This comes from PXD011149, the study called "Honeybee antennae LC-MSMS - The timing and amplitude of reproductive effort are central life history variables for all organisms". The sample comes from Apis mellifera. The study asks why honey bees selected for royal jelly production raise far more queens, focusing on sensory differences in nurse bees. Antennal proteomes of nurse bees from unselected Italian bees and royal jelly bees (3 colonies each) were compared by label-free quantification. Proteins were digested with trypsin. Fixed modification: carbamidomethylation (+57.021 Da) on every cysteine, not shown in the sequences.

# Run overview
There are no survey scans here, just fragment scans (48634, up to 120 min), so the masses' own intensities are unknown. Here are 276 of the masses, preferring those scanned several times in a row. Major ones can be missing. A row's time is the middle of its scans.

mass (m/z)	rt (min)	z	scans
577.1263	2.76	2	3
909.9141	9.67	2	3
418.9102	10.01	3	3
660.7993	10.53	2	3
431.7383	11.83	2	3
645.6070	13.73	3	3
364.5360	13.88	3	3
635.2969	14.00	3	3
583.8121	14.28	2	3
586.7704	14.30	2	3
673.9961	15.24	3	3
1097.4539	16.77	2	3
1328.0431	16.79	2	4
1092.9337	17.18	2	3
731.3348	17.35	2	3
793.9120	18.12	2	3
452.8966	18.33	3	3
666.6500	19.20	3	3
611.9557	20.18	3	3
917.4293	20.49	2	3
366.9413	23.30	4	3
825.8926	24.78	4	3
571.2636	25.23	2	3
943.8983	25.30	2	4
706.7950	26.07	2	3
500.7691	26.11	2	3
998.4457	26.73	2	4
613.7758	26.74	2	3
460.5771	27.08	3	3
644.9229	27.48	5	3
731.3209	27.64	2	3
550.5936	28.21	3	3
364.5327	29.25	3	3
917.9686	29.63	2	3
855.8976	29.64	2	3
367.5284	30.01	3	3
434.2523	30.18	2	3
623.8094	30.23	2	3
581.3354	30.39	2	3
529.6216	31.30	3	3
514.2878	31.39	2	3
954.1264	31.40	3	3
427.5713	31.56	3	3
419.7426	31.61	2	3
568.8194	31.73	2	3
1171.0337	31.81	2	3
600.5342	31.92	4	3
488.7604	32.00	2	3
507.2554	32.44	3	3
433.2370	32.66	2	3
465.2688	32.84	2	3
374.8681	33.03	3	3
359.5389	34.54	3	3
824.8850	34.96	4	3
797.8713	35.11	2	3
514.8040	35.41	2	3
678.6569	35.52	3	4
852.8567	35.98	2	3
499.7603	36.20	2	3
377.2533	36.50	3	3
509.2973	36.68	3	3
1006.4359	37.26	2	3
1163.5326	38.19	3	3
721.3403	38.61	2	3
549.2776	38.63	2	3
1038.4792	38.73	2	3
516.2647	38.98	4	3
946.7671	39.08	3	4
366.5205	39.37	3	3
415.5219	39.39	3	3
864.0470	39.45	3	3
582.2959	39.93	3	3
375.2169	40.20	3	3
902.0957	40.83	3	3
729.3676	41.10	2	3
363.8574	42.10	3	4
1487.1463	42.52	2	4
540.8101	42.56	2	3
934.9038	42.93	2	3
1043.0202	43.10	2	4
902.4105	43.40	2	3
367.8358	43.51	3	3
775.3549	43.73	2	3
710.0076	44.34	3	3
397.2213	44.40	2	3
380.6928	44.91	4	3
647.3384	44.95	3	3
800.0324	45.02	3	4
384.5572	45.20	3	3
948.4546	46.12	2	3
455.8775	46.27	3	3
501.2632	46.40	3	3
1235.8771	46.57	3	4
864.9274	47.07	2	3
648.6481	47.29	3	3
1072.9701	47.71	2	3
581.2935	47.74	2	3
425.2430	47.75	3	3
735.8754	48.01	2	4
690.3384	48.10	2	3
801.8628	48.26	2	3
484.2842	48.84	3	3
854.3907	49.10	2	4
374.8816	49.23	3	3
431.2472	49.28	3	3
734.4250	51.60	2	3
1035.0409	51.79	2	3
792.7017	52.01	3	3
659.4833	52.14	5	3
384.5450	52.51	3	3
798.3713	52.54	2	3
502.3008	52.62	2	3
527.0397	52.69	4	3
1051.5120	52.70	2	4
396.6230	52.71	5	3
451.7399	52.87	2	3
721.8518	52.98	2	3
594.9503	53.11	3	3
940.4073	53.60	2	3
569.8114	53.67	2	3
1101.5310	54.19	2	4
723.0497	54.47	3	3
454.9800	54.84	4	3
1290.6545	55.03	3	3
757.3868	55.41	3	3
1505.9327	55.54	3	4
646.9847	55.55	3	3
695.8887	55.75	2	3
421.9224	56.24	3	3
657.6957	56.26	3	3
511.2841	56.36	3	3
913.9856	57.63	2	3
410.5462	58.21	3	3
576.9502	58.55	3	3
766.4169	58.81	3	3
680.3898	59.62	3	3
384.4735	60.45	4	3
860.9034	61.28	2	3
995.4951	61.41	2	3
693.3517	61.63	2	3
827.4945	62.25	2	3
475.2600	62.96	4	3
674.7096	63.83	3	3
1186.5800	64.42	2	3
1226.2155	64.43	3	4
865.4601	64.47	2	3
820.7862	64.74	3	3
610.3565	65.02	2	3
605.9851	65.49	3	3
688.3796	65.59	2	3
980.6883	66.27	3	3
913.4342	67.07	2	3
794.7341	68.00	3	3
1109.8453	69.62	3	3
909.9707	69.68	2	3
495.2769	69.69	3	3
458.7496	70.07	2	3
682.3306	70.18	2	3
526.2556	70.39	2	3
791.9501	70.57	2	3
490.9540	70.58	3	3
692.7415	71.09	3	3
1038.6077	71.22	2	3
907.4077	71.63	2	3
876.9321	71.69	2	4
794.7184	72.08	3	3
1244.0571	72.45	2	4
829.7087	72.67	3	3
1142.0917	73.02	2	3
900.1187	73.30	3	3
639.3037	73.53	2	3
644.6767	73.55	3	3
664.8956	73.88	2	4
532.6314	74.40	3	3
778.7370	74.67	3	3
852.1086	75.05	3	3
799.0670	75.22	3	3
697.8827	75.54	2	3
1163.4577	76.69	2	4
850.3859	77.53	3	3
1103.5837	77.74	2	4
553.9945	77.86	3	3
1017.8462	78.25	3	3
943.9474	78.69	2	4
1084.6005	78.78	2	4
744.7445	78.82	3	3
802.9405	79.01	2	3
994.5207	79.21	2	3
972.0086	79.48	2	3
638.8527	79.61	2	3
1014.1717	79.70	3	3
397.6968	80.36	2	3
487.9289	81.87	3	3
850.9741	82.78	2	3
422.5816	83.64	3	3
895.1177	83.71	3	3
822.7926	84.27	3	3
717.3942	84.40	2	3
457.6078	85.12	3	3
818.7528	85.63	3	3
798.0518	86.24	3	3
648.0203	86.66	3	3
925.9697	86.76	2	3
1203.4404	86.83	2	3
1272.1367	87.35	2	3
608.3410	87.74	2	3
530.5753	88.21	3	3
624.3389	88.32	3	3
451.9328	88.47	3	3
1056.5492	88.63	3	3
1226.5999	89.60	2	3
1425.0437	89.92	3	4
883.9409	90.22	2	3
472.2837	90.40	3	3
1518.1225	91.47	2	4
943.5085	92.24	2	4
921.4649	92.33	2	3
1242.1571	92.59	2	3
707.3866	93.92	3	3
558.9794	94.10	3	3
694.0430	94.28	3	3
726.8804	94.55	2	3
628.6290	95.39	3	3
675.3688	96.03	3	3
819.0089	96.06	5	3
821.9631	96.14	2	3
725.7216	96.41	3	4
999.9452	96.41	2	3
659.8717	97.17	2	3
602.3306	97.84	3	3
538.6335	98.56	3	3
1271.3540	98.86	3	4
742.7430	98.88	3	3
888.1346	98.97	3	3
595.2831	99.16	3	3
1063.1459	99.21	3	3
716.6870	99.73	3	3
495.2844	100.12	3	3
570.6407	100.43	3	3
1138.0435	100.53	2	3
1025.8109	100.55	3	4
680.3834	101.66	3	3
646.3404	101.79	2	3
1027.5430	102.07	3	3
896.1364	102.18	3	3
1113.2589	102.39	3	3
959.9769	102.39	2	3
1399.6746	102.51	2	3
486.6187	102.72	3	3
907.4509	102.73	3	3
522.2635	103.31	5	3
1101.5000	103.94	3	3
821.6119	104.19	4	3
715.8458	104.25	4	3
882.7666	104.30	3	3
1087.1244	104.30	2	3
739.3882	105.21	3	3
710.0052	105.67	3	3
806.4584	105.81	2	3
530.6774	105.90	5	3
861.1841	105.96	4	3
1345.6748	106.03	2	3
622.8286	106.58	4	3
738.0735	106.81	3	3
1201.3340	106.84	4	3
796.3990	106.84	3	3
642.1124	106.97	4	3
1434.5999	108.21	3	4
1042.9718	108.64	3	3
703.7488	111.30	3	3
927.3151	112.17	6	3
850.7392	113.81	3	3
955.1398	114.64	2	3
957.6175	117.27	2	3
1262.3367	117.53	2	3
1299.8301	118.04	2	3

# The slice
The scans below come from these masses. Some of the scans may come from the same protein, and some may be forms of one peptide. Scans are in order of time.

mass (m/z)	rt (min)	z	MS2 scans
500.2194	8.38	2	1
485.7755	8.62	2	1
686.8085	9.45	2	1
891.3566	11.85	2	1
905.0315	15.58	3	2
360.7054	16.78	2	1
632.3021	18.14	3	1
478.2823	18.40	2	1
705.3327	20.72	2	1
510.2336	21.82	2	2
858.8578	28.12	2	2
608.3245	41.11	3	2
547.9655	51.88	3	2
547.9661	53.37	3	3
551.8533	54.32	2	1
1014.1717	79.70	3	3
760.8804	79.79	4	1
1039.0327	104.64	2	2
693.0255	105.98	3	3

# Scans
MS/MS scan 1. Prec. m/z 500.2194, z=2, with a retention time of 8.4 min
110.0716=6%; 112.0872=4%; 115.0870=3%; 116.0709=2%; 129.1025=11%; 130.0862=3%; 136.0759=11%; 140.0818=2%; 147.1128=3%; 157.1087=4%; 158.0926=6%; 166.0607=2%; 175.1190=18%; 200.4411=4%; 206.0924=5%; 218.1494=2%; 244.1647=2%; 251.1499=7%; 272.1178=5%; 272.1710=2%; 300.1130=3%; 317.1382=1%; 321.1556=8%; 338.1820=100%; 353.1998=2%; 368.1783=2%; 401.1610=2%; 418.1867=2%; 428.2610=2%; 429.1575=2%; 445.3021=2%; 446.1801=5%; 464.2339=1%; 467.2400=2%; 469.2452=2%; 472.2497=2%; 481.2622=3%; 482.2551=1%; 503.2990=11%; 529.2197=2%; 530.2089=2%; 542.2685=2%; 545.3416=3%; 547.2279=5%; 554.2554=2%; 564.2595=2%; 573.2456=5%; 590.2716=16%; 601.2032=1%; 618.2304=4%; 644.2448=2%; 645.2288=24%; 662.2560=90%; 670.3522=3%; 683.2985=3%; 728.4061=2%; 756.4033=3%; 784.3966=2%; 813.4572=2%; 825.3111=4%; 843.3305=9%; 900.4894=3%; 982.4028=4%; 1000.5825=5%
Matched peaks: 175.1190 (y1) | 338.1820 (y2) | 554.2554 (y4) | 683.2985 (y5) | 843.3305 (y6) | 317.1382 (b2) | 446.1801 (b3) | 547.2279 (b4) | 662.2560 (b5) | 825.3111 (b6) | 157.1087 (y1-18) | 158.0926 (y1-17) | 321.1556 (y2-17) | 300.1130 (b2-17) | 429.1575 (b3-17) | 529.2197 (b4-18) | 644.2448 (b5-18) | 645.2288 (b5-17) | 418.1867 (a3) | 112.0872 (R-17 immonium) | 136.0759 (Y immonium)
Ranking:
#1 RCETDYR - near certain, 99%
Source protein: Fibrillin-2 (LOC100577456, A0A7M7MRJ5)

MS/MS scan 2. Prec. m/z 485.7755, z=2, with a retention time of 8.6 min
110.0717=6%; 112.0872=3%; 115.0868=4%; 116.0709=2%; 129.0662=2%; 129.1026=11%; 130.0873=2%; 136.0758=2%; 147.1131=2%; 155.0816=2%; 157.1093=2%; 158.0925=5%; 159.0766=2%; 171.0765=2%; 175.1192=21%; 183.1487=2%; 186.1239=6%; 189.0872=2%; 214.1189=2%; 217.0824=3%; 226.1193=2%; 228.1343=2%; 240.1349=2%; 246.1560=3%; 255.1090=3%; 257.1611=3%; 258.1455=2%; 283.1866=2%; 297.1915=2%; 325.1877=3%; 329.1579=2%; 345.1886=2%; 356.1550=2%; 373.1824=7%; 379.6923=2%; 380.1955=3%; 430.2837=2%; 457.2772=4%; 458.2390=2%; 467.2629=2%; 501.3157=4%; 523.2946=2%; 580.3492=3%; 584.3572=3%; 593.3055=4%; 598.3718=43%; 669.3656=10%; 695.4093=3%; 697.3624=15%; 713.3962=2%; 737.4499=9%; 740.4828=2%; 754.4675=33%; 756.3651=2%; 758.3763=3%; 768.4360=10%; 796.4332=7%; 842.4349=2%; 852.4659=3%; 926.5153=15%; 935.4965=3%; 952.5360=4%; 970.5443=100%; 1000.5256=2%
Matched peaks: 175.1192 (y1) | 430.2837 (y4) | 501.3157 (y5) | 598.3718 (y6) | 754.4675 (y7) | 217.0824 (b2) | 373.1824 (b3) | 697.3624 (b7) | 796.4332 (b8) | 157.1093 (y1-18) | 158.0925 (y1-17) | 257.1611 (y2-17) | 737.4499 (y7-17) | 852.4659 (y8-17) | 356.1550 (b3-17) | 189.0872 (a2) | 345.1886 (a3) | 669.3656 (a7) | 768.4360 (a8) | 970.5443 (precursor) | 226.1193 (int PAG) | 228.1343 (int AGV) | 325.1877 (int PAGV) | 112.0872 (R-17 immonium)
Ranking:
#1 TDRPAGVVR - near certain, 99%
Source protein: 26S proteasome non-ATPase regulatory subunit 12 (LOC409880, A0A7M7R420)

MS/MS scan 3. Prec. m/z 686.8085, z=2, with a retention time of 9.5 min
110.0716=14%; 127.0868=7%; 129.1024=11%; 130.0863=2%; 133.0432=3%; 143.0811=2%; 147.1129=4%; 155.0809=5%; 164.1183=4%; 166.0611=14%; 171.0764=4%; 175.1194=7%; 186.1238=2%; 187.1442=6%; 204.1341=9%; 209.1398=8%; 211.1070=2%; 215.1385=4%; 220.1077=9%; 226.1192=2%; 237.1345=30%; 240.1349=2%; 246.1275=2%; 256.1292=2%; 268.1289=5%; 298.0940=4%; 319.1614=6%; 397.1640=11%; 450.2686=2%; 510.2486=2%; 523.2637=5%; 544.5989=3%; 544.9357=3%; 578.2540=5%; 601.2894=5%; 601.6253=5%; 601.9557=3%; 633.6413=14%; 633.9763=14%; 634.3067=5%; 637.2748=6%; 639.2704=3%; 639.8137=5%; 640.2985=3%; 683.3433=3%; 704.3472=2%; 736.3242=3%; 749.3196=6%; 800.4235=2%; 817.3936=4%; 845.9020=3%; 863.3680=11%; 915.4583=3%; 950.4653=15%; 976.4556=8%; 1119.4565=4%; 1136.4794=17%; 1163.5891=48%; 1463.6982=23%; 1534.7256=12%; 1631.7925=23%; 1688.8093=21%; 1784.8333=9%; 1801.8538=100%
Matched peaks: 147.1129 (y1) | 204.1341 (y2) | 319.1614 (y3) | 578.2540 (y5) | 749.3196 (y7) | 863.3680 (y8) | 976.4556 (y9) | 1136.4794 (y10) | 637.2748 (y11^2) | 237.1345 (b2) | 397.1640 (b3) | 510.2486 (b4) | 129.1024 (y1-18) | 130.0863 (y1-17) | 186.1238 (y2-18) | 1119.4565 (y10-17) | 209.1398 (a2) | 110.0716 (H immonium) | 133.0432 (C(cam) immonium)
Ranking:
#1 VHCINGNCVDGK - near certain, 99%
Source protein: Fibrillin-2 (LOC100577456, A0A7M7MRJ5)

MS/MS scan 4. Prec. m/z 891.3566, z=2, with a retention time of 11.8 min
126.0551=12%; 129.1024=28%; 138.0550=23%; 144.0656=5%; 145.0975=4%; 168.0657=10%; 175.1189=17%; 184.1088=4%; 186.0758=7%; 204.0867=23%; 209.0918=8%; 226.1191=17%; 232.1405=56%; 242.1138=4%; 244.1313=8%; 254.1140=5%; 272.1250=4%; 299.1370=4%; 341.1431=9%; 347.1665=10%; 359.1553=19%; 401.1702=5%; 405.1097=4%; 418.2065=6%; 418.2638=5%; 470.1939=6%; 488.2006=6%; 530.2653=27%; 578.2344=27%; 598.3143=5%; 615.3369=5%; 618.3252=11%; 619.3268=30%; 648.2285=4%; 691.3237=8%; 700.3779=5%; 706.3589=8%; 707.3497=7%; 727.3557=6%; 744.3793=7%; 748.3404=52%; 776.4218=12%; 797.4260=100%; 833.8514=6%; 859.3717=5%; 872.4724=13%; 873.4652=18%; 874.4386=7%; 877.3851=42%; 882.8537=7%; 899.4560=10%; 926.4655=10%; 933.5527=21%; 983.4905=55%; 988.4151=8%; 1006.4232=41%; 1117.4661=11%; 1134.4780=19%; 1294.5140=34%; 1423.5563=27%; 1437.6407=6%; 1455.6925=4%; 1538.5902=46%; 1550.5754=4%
Matched peaks: 175.1189 (y1) | 232.1405 (y2) | 347.1665 (y3) | 418.2065 (y4) | 578.2344 (y5) | 691.3237 (y6) | 748.3404 (y7) | 877.3851 (y8) | 1006.4232 (y9) | 1134.4780 (y10) | 1294.5140 (y11) | 1423.5563 (y12) | 1538.5902 (y13) | 833.8514 (y14^2) | 244.1313 (b2) | 359.1553 (b3) | 488.2006 (b4) | 648.2285 (b5) | 1550.5754 (b13) | 859.3717 (y8-18) | 988.4151 (y9-18) | 1117.4661 (y10-17) | 226.1191 (b2-18) | 341.1431 (b3-18) | 470.1939 (b4-18) | 882.8537 (precursor-17^2) | 405.1097 (int DEC)
Ranking:
#1 DKDECQEEGICADGR - near certain, 99%
Source protein: Fibrillin-2 (LOC100577456, A0A7M7MRJ5)

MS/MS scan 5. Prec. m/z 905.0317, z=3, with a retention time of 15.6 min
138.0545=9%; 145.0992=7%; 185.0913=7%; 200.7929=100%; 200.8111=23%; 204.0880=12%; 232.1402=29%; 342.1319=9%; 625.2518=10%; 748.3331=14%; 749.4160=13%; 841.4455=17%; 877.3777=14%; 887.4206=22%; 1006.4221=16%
Relative to scan 4, the neutral mass is about 931.37 Da heavier. The peaks in common include scan 4's y2, y7, y8 and y9.
Matched peaks: 232.1402 (y2) | 748.3331 (y7) | 877.3777 (y8) | 1006.4221 (y9) | 342.1319 (b3) | 185.0913 (a2)
Ranking:
#1 DPETNSCKDKDECQEEGICADGR - toss-up, 60%
#2 something else - toss-up, 40%
Source protein: Fibrillin-2 (LOC100577456, A0A7M7MRJ5), if the peptide is right

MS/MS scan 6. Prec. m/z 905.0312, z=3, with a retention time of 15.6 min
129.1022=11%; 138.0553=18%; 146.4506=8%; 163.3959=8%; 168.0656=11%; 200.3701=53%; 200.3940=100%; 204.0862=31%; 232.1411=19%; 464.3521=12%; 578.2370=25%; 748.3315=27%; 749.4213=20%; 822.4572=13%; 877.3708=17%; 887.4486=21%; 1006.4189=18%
Relative to scan 4, this peptide measures about 931.37 Da heavier. Shared peaks include that scan's y2, y5, y7, y8 and y9.
Matched peaks: 232.1411 (y2) | 578.2370 (y5) | 748.3315 (y7) | 877.3708 (y8) | 1006.4189 (y9)
Ranking:
#1 DPETNSCKDKDECQEEGICADGR - toss-up, 60%
#2 something else - toss-up, 40%
Source protein: Fibrillin-2 (LOC100577456, A0A7M7MRJ5), if the peptide is right

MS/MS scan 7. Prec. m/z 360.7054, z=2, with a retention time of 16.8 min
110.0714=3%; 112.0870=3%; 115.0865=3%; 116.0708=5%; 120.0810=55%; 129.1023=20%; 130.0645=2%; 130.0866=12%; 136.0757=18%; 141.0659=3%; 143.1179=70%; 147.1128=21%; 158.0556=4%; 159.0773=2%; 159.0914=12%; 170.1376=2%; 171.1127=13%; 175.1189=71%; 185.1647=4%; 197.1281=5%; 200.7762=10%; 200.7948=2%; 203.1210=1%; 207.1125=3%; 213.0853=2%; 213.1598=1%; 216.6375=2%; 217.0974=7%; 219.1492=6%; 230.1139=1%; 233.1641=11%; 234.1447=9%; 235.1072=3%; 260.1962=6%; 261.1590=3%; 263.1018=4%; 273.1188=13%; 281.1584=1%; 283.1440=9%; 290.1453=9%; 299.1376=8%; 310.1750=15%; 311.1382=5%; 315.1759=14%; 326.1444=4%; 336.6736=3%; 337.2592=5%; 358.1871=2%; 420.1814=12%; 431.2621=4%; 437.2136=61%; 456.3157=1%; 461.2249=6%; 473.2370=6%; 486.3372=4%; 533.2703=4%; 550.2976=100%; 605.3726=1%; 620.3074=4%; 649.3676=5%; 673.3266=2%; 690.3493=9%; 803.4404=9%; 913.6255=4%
Matched peaks: none
Ranking: no reliable match

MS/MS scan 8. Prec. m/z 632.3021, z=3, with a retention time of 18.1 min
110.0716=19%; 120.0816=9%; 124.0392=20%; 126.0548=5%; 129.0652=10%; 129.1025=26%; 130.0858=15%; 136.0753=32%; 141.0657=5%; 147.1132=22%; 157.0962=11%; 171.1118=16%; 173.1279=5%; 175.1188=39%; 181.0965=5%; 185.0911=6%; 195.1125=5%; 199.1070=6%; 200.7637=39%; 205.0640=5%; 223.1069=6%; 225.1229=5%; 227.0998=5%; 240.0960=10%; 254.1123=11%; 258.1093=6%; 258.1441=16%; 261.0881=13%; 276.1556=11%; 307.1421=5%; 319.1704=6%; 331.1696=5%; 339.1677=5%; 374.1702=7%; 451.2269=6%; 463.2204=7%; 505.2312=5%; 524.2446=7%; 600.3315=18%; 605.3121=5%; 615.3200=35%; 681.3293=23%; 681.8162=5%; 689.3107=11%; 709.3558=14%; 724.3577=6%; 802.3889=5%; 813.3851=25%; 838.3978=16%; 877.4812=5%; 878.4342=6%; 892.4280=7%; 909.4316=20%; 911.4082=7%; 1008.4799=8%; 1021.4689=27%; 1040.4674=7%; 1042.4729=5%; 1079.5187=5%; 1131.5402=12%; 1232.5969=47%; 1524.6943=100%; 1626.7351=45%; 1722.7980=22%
Matched peaks: 175.1188 (y1) | 319.1704 (y3) | 505.2312 (y5) | 331.1696 (y6^2) | 1131.5402 (y11) | 1232.5969 (y12) | 681.3293 (y13^2) | 1524.6943 (y14) | 813.3851 (y15^2) | 1722.7980 (y16) | 724.3577 (b14^2) | 463.2204 (int TPTY) | 136.0753 (Y immonium)
Ranking:
#1 ATPTYETGNALDRGESGR - near certain, 99%
Source protein: Fibrillin-2 (LOC100577456, A0A7M7MRJ5)

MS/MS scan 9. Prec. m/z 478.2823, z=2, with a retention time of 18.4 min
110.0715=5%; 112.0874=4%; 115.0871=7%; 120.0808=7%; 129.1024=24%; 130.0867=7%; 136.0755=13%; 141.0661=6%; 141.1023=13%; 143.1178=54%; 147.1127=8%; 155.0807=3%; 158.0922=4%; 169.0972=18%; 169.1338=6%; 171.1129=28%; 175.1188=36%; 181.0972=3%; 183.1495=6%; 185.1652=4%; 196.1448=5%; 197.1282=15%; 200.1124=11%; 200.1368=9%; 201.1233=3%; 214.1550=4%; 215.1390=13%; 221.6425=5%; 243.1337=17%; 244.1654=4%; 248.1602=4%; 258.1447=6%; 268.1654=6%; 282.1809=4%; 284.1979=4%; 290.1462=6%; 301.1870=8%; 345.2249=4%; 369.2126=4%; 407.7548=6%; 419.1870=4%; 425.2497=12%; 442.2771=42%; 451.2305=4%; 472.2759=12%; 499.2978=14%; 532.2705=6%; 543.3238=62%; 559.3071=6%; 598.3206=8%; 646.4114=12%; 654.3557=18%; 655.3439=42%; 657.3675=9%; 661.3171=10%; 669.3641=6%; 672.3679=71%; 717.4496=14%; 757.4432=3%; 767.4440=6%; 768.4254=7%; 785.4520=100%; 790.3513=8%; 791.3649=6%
Matched peaks: 175.1188 (y1) | 345.2249 (y3) | 442.2771 (y4) | 221.6425 (y4^2) | 543.3238 (y5) | 672.3679 (y6) | 785.4520 (y7) | 171.1129 (b2) | 284.1979 (b3) | 158.0922 (y1-17) | 425.2497 (y4-17) | 654.3557 (y6-18) | 655.3439 (y6-17) | 767.4440 (y7-18) | 768.4254 (y7-17) | 143.1178 (a2) | 141.1023 (int PA-28) | 169.0972 (int PA) | 215.1390 (int LE-28) | 243.1337 (int LE) | 268.1654 (int PAV) | 369.2126 (int TPAV) | 112.0874 (R-17 immonium)
Ranking:
#1 AVLETPAVR - near certain, 99%
Source protein: 26S proteasome non-ATPase regulatory subunit 12 (LOC409880, A0A7M7R420)

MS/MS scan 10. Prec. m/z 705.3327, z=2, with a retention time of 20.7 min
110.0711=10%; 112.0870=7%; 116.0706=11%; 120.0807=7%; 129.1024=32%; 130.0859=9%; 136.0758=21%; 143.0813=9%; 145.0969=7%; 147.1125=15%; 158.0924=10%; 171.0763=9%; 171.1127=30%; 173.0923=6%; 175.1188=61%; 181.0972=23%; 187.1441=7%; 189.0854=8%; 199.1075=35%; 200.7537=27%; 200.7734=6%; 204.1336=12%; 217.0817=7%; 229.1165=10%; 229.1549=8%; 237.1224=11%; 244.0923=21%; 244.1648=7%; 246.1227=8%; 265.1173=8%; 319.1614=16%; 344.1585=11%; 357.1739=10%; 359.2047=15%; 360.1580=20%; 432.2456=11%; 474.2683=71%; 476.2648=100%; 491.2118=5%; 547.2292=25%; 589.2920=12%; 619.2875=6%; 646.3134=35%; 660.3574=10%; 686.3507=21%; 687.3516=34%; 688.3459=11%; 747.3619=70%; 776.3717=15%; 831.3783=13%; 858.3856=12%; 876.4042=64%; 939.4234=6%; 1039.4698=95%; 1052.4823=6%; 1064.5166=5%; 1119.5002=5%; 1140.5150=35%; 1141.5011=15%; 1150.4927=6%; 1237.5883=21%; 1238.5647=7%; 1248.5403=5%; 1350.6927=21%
Compared with scan 8, the neutral mass is about 485.23 Da lighter. Shared peaks include that scan's y1. Shifted by that mass: scan 8's y11 to 646.3134 (y6 here), y12 to 747.3619 (y7 here), y14 to 1039.4698 (y9 here).
Matched peaks: 175.1188 (y1) | 474.2683 (y4) | 589.2920 (y5) | 646.3134 (y6) | 747.3619 (y7) | 876.4042 (y8) | 1039.4698 (y9) | 1140.5150 (y10) | 619.2875 (y11^2) | 173.0923 (b2) | 158.0924 (y1-17) | 858.3856 (y8-18) | 145.0969 (a2) | 171.1127 (int TP-28) | 181.0972 (int TP-18) | 199.1075 (int TP) | 229.1165 (int LD) | 237.1224 (int TY-28) | 244.0923 (int GN[Deamidated]A) | 265.1173 (int TY) | 357.1739 (int GN[Deamidated]AL) | 491.2118 (int PTYE) | 112.0870 (R-17 immonium) | 136.0758 (Y immonium)
Ranking:
#1 ATPTYETGN[Deamidated]ALDR - near certain, 99%
Source protein: Fibrillin-2 (LOC100577456, A0A7M7MRJ5)

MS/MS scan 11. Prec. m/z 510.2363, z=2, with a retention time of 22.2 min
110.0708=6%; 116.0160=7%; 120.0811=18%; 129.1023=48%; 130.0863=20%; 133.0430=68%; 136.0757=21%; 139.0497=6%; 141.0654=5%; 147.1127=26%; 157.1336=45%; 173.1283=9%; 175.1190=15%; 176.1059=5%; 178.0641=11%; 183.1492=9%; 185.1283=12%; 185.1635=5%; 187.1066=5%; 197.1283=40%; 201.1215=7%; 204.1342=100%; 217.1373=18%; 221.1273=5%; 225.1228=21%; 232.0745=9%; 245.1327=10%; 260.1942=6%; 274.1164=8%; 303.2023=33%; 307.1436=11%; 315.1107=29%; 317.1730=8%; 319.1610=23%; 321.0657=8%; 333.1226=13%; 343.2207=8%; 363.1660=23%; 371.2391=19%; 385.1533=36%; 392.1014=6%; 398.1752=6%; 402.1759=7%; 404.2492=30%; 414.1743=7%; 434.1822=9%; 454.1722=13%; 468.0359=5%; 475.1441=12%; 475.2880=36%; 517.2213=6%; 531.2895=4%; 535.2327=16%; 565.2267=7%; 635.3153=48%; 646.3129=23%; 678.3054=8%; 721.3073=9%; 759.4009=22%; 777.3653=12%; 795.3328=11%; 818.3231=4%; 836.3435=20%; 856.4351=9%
Matched peaks: 147.1127 (y1) | 204.1342 (y2) | 303.2023 (y3) | 404.2492 (y4) | 475.2880 (y5) | 635.3153 (y6) | 398.1752 (y7^2) | 225.1228 (b2) | 385.1533 (b3) | 129.1023 (y1-18) | 130.0863 (y1-17) | 187.1066 (y2-17) | 197.1283 (a2) | 315.1107 (int CAT-18) | 333.1226 (int CAT) | 133.0430 (C(cam) immonium)
Ranking:
#1 [Gln->pyro-Glu]-QLCCATVGK - near certain, 99%
Source protein: Fibrillin-2 (LOC100577456, A0A7M7MRJ5)

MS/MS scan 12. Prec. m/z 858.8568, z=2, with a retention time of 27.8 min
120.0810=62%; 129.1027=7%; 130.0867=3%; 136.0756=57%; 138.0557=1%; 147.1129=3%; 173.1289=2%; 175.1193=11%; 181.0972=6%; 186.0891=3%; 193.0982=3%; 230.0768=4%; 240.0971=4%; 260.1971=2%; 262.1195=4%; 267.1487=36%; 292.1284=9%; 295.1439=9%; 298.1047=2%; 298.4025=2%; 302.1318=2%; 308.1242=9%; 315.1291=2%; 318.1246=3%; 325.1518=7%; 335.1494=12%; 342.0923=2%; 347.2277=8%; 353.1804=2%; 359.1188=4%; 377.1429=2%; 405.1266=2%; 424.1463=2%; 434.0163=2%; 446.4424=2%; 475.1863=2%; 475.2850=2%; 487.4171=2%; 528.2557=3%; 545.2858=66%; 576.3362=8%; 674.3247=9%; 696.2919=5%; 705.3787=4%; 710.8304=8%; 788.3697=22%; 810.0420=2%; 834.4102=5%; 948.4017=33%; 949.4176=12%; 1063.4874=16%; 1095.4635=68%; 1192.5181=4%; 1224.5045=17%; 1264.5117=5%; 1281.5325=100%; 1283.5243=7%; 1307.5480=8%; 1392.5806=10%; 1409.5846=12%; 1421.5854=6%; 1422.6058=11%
Matched peaks: 175.1193 (y1) | 335.1494 (y2) | 545.2858 (y4) | 674.3247 (y5) | 788.3697 (y6) | 948.4017 (y7) | 1095.4635 (y8) | 1224.5045 (y9) | 1281.5325 (y10) | 1409.5846 (y11) | 308.1242 (b3) | 318.1246 (y2-17) | 528.2557 (y4-17) | 1264.5117 (y10-17) | 1392.5806 (y11-17) | 696.2919 (y11-18^2) | 475.1863 (b5-18) | 292.1284 (int YQ) | 315.1291 (int QGE) | 120.0810 (F immonium) | 136.0756 (Y immonium)
Ranking:
#1 SGYQGEFCNEPICR - near certain, 99%
Source protein: Fibrillin-2 (LOC100577456, A0A7M7MRJ5)

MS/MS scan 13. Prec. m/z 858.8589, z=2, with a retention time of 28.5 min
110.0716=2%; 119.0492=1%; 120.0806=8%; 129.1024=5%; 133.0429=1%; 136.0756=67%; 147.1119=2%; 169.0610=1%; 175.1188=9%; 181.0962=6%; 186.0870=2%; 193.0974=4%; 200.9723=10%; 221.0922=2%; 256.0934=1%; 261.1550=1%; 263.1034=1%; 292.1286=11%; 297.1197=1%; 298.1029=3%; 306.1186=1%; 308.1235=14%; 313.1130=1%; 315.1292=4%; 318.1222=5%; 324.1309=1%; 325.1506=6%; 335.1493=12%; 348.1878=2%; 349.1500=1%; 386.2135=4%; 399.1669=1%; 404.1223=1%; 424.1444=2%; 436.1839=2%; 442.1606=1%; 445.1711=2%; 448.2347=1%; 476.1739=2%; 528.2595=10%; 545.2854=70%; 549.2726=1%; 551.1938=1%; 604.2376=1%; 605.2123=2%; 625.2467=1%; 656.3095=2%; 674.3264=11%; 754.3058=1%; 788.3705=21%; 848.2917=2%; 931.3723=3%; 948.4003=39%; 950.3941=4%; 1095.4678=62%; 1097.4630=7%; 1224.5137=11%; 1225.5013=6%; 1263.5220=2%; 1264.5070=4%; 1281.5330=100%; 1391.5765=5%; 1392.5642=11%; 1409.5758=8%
Same precursor as scan 12. The peaks in common include scan 12's y2, y4, y5, y6, y7, y8, y9 and y10.
Matched peaks: 175.1188 (y1) | 335.1493 (y2) | 448.2347 (y3) | 545.2854 (y4) | 674.3264 (y5) | 788.3705 (y6) | 948.4003 (y7) | 1095.4678 (y8) | 1224.5137 (y9) | 1281.5330 (y10) | 308.1235 (b3) | 436.1839 (b4) | 318.1222 (y2-17) | 528.2595 (y4-17) | 931.3723 (y7-17) | 1263.5220 (y10-18) | 1264.5070 (y10-17) | 1391.5765 (y11-18) | 1392.5642 (y11-17) | 476.1739 (b5-17) | 604.2376 (b6-18) | 186.0870 (int QG) | 193.0974 (int GY-28) | 221.0922 (int GY) | 292.1286 (int YQ) | 297.1197 (int QGE-18) | 315.1292 (int QGE) | 349.1500 (int GYQ) | 404.1223 (int CNE) | 551.1938 (int EFCN) | 120.0806 (F immonium) | 133.0429 (C(cam) immonium) | 136.0756 (Y immonium)
Ranking:
#1 SGYQGEFCNEPICR - near certain, 99%
Source protein: Fibrillin-2 (LOC100577456, A0A7M7MRJ5)

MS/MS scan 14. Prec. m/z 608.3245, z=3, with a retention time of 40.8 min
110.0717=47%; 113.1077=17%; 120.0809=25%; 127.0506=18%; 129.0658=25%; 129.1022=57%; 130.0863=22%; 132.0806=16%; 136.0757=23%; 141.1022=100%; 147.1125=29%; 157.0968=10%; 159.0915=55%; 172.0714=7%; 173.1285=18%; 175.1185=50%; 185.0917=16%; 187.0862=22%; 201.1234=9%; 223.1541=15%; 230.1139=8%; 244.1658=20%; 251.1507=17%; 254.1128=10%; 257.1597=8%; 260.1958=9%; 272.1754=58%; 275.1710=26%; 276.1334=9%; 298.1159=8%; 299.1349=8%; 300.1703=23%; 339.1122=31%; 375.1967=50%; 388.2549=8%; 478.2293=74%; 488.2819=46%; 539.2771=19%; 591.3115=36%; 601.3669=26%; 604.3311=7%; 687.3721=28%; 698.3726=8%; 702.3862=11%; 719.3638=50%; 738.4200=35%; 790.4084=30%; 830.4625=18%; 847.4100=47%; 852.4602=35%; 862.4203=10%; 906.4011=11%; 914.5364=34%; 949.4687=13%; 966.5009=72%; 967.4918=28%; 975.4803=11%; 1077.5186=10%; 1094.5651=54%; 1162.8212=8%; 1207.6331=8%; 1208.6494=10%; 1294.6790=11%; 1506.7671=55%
Matched peaks: 175.1185 (y1) | 375.1967 (y3) | 488.2819 (y4) | 601.3669 (y5) | 738.4200 (y6) | 852.4602 (y7) | 966.5009 (y8) | 1094.5651 (y9) | 1207.6331 (y10) | 604.3311 (y10^2) | 1294.6790 (y11) | 698.3726 (y12^2) | 300.1703 (b2) | 949.4687 (y8-17) | 539.2771 (y9-17^2) | 1506.7671 (y13-17) | 272.1754 (a2) | 110.0717 (H immonium) | 159.0915 (W immonium)
Ranking:
#1 IWQTSLQNNHIIAER - near certain, 99%
Source protein: LDLR chaperone boca (LOC726872, A0A7M7MMB8)

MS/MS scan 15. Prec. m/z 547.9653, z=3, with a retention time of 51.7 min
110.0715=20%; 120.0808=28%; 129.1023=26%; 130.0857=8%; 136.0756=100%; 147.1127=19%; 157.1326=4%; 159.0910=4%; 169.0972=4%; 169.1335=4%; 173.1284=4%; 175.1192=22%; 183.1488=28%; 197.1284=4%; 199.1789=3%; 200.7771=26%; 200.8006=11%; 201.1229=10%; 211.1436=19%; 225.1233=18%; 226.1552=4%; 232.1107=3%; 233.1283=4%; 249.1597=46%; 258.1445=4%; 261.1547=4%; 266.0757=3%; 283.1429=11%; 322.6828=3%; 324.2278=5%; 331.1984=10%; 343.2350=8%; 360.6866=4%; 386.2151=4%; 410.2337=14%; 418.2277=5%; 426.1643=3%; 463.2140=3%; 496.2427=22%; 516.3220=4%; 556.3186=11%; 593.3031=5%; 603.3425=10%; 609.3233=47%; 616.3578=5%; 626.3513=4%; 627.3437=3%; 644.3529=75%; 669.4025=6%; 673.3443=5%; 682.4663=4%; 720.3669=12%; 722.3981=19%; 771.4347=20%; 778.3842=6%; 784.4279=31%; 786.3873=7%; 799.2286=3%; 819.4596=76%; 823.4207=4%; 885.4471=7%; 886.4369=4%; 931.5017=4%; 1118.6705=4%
Matched peaks: 175.1192 (y1) | 644.3529 (y5) | 322.6828 (y5^2) | 226.1552 (b2) | 626.3513 (b6) | 786.3873 (b7) | 885.4471 (b8) | 169.0972 (b3-18^2) | 496.2427 (b5-17) | 609.3233 (b6-17) | 324.2278 (int IPI)
Ranking:
#1 KPETGLCVIPICVR - very likely, 90%
Source protein: Fibrillin-2 (LOC100577456, A0A7M7MRJ5)

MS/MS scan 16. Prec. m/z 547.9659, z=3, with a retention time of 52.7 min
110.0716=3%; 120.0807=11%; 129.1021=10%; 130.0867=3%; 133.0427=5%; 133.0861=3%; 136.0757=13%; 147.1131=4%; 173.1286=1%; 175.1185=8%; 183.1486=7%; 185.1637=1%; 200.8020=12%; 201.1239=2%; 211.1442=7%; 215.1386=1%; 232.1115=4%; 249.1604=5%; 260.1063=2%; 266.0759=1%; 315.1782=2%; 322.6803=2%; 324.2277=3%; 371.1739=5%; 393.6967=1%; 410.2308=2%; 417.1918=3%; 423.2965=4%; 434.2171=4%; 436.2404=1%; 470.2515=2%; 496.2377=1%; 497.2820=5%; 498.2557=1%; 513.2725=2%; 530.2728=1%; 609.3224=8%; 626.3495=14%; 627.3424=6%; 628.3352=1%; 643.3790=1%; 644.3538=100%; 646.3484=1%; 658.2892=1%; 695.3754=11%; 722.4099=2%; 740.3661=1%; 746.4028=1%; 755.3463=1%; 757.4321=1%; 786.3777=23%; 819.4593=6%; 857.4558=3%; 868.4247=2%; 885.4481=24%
The same precursor as scan 15. Shared peaks include scan 15's b6, b7, b8, y1, y5 and y5^2.
Matched peaks: 175.1185 (y1) | 434.2171 (y3) | 644.3538 (y5) | 322.6803 (y5^2) | 757.4321 (y6) | 626.3495 (b6) | 786.3777 (b7) | 393.6967 (b7^2) | 885.4481 (b8) | 417.1918 (y3-17) | 530.2728 (y4-17) | 496.2377 (b5-17) | 609.3224 (b6-17) | 868.4247 (b8-17) | 857.4558 (a8) | 183.1486 (int IP-28) | 211.1442 (int IP) | 232.1115 (int CV-28) | 260.1063 (int CV) | 324.2277 (int IPI) | 371.1739 (int PIC) | 423.2965 (int VIPI) | 498.2557 (int PETGL) | 658.2892 (int PETGLC) | 133.0427 (C(cam) immonium)
Ranking:
#1 KPETGLCVIPICVR - near certain, 99%
Source protein: Fibrillin-2 (LOC100577456, A0A7M7MRJ5)

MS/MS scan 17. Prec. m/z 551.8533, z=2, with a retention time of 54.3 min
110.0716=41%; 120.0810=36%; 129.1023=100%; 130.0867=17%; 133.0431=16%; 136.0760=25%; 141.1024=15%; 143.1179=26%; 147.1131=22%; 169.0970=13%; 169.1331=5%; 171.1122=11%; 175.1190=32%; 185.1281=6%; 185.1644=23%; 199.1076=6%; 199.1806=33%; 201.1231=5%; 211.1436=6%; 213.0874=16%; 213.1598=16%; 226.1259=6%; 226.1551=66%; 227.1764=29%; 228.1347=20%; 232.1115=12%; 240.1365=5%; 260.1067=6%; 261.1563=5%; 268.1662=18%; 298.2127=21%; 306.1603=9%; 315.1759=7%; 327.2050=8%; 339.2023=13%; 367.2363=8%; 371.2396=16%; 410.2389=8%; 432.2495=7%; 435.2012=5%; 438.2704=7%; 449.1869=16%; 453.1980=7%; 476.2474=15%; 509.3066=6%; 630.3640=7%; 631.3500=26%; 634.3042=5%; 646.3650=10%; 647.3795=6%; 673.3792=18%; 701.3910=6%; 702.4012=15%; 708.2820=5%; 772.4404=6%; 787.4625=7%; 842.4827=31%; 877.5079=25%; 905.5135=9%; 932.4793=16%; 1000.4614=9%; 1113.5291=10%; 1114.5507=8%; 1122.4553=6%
Matched peaks: none
Ranking: unknown

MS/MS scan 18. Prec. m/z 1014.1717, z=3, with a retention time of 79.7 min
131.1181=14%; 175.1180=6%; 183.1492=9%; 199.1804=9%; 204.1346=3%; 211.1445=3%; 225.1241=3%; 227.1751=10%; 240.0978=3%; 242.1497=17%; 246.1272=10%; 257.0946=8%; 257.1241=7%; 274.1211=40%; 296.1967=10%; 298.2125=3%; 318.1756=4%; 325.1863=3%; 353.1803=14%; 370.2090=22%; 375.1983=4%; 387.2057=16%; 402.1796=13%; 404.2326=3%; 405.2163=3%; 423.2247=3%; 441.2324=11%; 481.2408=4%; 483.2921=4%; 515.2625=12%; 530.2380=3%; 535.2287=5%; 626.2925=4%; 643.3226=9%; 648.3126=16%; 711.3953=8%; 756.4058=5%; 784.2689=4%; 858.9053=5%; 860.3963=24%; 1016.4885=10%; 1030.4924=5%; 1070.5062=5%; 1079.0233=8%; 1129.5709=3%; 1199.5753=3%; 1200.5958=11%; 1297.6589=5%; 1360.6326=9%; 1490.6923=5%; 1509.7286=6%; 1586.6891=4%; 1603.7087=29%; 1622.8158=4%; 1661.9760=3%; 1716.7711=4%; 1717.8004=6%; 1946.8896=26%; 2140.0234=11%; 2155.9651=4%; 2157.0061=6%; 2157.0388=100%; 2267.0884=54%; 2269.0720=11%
Matched peaks: 204.1346 (y2) | 318.1756 (y3) | 375.1983 (y4) | 535.2287 (y5) | 648.3126 (y6) | 860.3963 (y8) | 1016.4885 (y9) | 1129.5709 (y10) | 1200.5958 (y11) | 1360.6326 (y12) | 1603.7087 (y14) | 858.9053 (y15^2) | 1946.8896 (y17) | 1030.4924 (y18^2) | 2157.0388 (y19) | 1079.0233 (y19^2) | 1199.5753 (y21^2) | 274.1211 (b2) | 387.2057 (b3) | 515.2625 (b4) | 643.3226 (b5) | 756.4058 (b6) | 1586.6891 (y14-17) | 2140.0234 (y19-17) | 1070.5062 (y19-17^2) | 2267.0884 (y20-18) | 626.2925 (b5-17) | 246.1272 (a2) | 183.1492 (int PI-28) | 211.1445 (int PI) | 242.1497 (int LQ) | 257.1241 (int QQ) | 370.2090 (int LQQ) | 402.1796 (int CLQ) | 441.2324 (int PITE) | 483.2921 (int LQQL) | 530.2380 (int CLQQ)
Ranking:
#1 LCLQQLQPITEINECALRPDICGNGK - near certain, 99%
Source protein: Fibrillin-2 (LOC100577456, A0A7M7MRJ5)

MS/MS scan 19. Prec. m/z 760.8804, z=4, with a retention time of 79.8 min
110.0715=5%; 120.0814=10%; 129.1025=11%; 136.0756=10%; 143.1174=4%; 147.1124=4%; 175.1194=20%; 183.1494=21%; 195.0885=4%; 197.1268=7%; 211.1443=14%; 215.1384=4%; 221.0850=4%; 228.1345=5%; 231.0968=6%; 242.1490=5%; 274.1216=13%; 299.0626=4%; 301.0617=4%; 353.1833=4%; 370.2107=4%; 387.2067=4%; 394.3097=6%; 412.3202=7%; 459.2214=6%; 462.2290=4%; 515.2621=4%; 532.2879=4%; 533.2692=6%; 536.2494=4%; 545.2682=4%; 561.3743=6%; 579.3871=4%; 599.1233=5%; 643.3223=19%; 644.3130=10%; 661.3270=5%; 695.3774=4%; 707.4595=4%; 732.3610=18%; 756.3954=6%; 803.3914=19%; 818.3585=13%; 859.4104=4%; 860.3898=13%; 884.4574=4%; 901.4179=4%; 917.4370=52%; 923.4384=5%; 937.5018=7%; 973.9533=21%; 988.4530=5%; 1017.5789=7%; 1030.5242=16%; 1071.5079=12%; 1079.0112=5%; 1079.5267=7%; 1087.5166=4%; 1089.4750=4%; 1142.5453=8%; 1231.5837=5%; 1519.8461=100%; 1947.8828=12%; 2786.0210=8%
The same neutral mass as scan 18, in a different charge state and at about the same time. Recurring here: scan 18's b2, b3, b4, b5, b6, y8 and y19^2.
Matched peaks: 147.1124 (y1) | 860.3898 (y8) | 923.4384 (y16^2) | 973.9533 (y17^2) | 1079.0112 (y19^2) | 274.1216 (b2) | 387.2067 (b3) | 515.2621 (b4) | 643.3223 (b5) | 756.3954 (b6) | 884.4574 (b7) | 129.1025 (y1-18)
Ranking:
#1 LCLQQLQPITEINECALRPDICGNGK - very likely, 90%
Source protein: Fibrillin-2 (LOC100577456, A0A7M7MRJ5)

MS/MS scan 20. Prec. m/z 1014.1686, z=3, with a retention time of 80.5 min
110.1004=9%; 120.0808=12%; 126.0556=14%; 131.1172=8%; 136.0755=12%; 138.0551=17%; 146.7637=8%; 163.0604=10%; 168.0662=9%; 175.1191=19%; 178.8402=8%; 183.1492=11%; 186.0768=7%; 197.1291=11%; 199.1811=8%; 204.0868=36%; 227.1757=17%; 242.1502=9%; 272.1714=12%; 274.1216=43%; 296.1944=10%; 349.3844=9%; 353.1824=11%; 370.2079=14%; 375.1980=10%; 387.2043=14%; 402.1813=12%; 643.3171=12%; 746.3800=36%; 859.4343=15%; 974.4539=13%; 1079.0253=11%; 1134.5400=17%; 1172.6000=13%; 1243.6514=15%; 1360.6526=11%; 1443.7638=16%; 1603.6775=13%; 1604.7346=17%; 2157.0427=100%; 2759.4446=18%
The same neutral mass as scan 19, in a different charge state. Recurring here: scan 19's b2, b3, b5 and y19^2.
Matched peaks: 375.1980 (y4) | 1360.6526 (y12) | 2157.0427 (y19) | 1079.0253 (y19^2) | 274.1216 (b2) | 387.2043 (b3) | 643.3171 (b5) | 1134.5400 (y20-17^2) | 370.2079 (int LQQ) | 402.1813 (int CLQ)
Ranking:
#1 LCLQQLQPITEINECALRPDICGNGK - toss-up, 60%
#2 something else - toss-up, 40%
Source protein: Fibrillin-2 (LOC100577456, A0A7M7MRJ5), if the peptide is right

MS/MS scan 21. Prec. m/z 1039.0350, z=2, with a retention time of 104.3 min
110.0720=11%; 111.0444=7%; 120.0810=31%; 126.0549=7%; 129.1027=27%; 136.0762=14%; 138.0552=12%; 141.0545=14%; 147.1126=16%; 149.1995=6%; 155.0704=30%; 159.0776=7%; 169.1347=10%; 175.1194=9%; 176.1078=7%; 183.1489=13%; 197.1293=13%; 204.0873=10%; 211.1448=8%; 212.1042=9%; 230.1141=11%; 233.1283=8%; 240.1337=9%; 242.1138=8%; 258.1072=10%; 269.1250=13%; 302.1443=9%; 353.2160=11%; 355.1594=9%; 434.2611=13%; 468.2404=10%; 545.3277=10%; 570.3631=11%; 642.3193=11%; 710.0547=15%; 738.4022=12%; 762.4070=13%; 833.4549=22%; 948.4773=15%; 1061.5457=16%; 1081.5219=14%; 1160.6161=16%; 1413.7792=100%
Matched peaks: 147.1126 (y1) | 434.2611 (y4) | 762.4070 (y7) | 833.4549 (y8) | 948.4773 (y9) | 1061.5457 (y10) | 1413.7792 (y14) | 129.1027 (y1-18) | 212.1042 (int AAS-18) | 230.1141 (int AAS) | 240.1337 (int PAA) | 353.2160 (int PAAL) | 355.1594 (int QEP) | 120.0810 (F immonium)
Ranking:
#1 FTGTQEPAALLDAWAASLSK - very likely, 90%
Source protein: 26S proteasome non-ATPase regulatory subunit 12 (LOC409880, A0A7M7R420)

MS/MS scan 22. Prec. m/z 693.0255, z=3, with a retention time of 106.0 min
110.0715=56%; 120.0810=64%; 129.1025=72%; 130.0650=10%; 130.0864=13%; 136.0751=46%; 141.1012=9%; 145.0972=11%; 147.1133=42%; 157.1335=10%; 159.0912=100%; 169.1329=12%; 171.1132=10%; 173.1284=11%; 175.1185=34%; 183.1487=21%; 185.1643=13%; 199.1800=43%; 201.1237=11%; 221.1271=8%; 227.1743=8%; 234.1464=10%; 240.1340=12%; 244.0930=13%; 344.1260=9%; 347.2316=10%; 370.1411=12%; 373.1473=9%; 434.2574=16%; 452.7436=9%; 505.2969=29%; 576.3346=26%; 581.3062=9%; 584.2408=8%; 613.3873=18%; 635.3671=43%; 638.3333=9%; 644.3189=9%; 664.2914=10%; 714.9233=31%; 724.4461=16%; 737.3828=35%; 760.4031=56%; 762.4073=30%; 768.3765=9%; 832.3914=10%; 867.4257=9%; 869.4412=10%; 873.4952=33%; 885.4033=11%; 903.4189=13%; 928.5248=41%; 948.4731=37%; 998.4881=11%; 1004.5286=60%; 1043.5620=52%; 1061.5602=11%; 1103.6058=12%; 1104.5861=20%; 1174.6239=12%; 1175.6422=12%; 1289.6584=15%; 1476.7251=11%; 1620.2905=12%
The same neutral mass as scan 21, at another charge, but 2 min later. The peaks in common include scan 21's y1, y4, y7, y9 and y10.
Matched peaks: 147.1133 (y1) | 234.1464 (y2) | 347.2316 (y3) | 434.2574 (y4) | 505.2969 (y5) | 576.3346 (y6) | 762.4073 (y7) | 948.4731 (y9) | 1061.5602 (y10) | 1174.6239 (y11) | 664.2914 (b6) | 832.3914 (b8) | 903.4189 (b9) | 129.1025 (y1-18) | 130.0864 (y1-17) | 1043.5620 (y10-18) | 885.4033 (b9-18) | 998.4881 (b10-18) | 221.1271 (a2) | 240.1340 (int PAA) | 373.1473 (int DAW) | 120.0810 (F immonium) | 159.0912 (W immonium)
Ranking:
#1 FTGTQEPAALLDAWAASLSK - near certain, 99%
Source protein: 26S proteasome non-ATPase regulatory subunit 12 (LOC409880, A0A7M7R420)

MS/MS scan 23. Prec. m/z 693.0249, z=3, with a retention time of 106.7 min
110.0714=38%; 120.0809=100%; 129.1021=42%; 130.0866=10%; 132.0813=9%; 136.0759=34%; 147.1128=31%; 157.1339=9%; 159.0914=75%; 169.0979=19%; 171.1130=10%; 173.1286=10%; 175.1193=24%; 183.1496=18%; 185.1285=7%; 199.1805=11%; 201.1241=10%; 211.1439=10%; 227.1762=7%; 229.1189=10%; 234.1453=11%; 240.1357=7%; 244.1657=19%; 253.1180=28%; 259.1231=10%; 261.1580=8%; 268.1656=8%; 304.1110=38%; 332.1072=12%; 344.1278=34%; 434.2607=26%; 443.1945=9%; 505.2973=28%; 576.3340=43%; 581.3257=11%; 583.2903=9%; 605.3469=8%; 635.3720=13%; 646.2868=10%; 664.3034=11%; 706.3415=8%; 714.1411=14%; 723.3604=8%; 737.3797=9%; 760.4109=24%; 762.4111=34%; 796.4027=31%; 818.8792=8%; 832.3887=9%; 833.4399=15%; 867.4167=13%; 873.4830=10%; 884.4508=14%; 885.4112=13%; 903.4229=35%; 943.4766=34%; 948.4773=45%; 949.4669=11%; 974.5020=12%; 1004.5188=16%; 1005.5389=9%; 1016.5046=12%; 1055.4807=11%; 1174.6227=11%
Same precursor as scan 22. The peaks in common include scan 22's b9, y1, y2, y4, y5, y6, y7 and y9.
Matched peaks: 147.1128 (y1) | 234.1453 (y2) | 434.2607 (y4) | 505.2973 (y5) | 576.3340 (y6) | 762.4111 (y7) | 833.4399 (y8) | 948.4773 (y9) | 832.3887 (b8) | 903.4229 (b9) | 1016.5046 (b10) | 129.1021 (y1-18) | 130.0866 (y1-17) | 646.2868 (b6-18) | 885.4112 (b9-18) | 157.1339 (int AL-28) | 169.0979 (int PA) | 173.1286 (int SL-28) | 185.1285 (int AL) | 199.1805 (int LL-28) | 201.1241 (int SL) | 227.1762 (int LL) | 229.1189 (int LD) | 240.1357 (int PAA) | 581.3257 (int PAALLD) | 120.0809 (F immonium) | 159.0914 (W immonium)
Ranking:
#1 FTGTQEPAALLDAWAASLSK - near certain, 99%
Source protein: 26S proteasome non-ATPase regulatory subunit 12 (LOC409880, A0A7M7R420)

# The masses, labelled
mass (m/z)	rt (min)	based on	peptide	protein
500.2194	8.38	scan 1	RCETDYR	Fibrillin-2 (A0A7M7MRJ5)
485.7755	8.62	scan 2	TDRPAGVVR	26S proteasome non-ATPase regulatory subunit 12 (A0A7M7R420)
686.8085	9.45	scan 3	VHCINGNCVDGK	Fibrillin-2 (A0A7M7MRJ5)
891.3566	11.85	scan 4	DKDECQEEGICADGR	Fibrillin-2 (A0A7M7MRJ5)
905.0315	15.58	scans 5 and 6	DPETNSCKDKDECQEEGICADGR (uncertain)	Fibrillin-2 (A0A7M7MRJ5), if the peptide is right
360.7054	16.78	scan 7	unknown	-
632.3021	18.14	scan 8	ATPTYETGNALDRGESGR	Fibrillin-2 (A0A7M7MRJ5)
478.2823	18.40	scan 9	AVLETPAVR	26S proteasome non-ATPase regulatory subunit 12 (A0A7M7R420)
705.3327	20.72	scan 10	ATPTYETGN[Deamidated]ALDR	Fibrillin-2 (A0A7M7MRJ5)
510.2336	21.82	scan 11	[Gln->pyro-Glu]-QLCCATVGK	Fibrillin-2 (A0A7M7MRJ5)
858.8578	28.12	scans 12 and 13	SGYQGEFCNEPICR	Fibrillin-2 (A0A7M7MRJ5)
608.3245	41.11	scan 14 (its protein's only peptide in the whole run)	IWQTSLQNNHIIAER	LDLR chaperone boca (A0A7M7MMB8) (rests on one peptide)
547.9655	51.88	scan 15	KPETGLCVIPICVR	Fibrillin-2 (A0A7M7MRJ5)
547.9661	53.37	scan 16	KPETGLCVIPICVR	Fibrillin-2 (A0A7M7MRJ5)
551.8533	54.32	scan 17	unknown	-
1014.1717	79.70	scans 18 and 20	LCLQQLQPITEINECALRPDICGNGK	Fibrillin-2 (A0A7M7MRJ5)
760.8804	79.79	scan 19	LCLQQLQPITEINECALRPDICGNGK	Fibrillin-2 (A0A7M7MRJ5)
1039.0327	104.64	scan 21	FTGTQEPAALLDAWAASLSK	26S proteasome non-ATPase regulatory subunit 12 (A0A7M7R420)
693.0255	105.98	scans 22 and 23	FTGTQEPAALLDAWAASLSK	26S proteasome non-ATPase regulatory subunit 12 (A0A7M7R420)

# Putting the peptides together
- Scans 1, 3, 4, 8, 10, 11, 12, 13, 15, 16, 18 and 19: 9 peptides of Fibrillin-2 (LOC100577456, A0A7M7MRJ5). These scans cover residues 73-86, 118-135, 138-149, 154-167, 192-198, 223-231, 302-316 and 400-425 of its 2876 residues. Scans 5, 6 and 20 may belong here too.
- Scans 2, 9, 21, 22 and 23: 3 peptides of 26S proteasome non-ATPase regulatory subunit 12 (LOC409880, A0A7M7R420). These scans cover residues 237-245 and 388-416 of its 439 residues.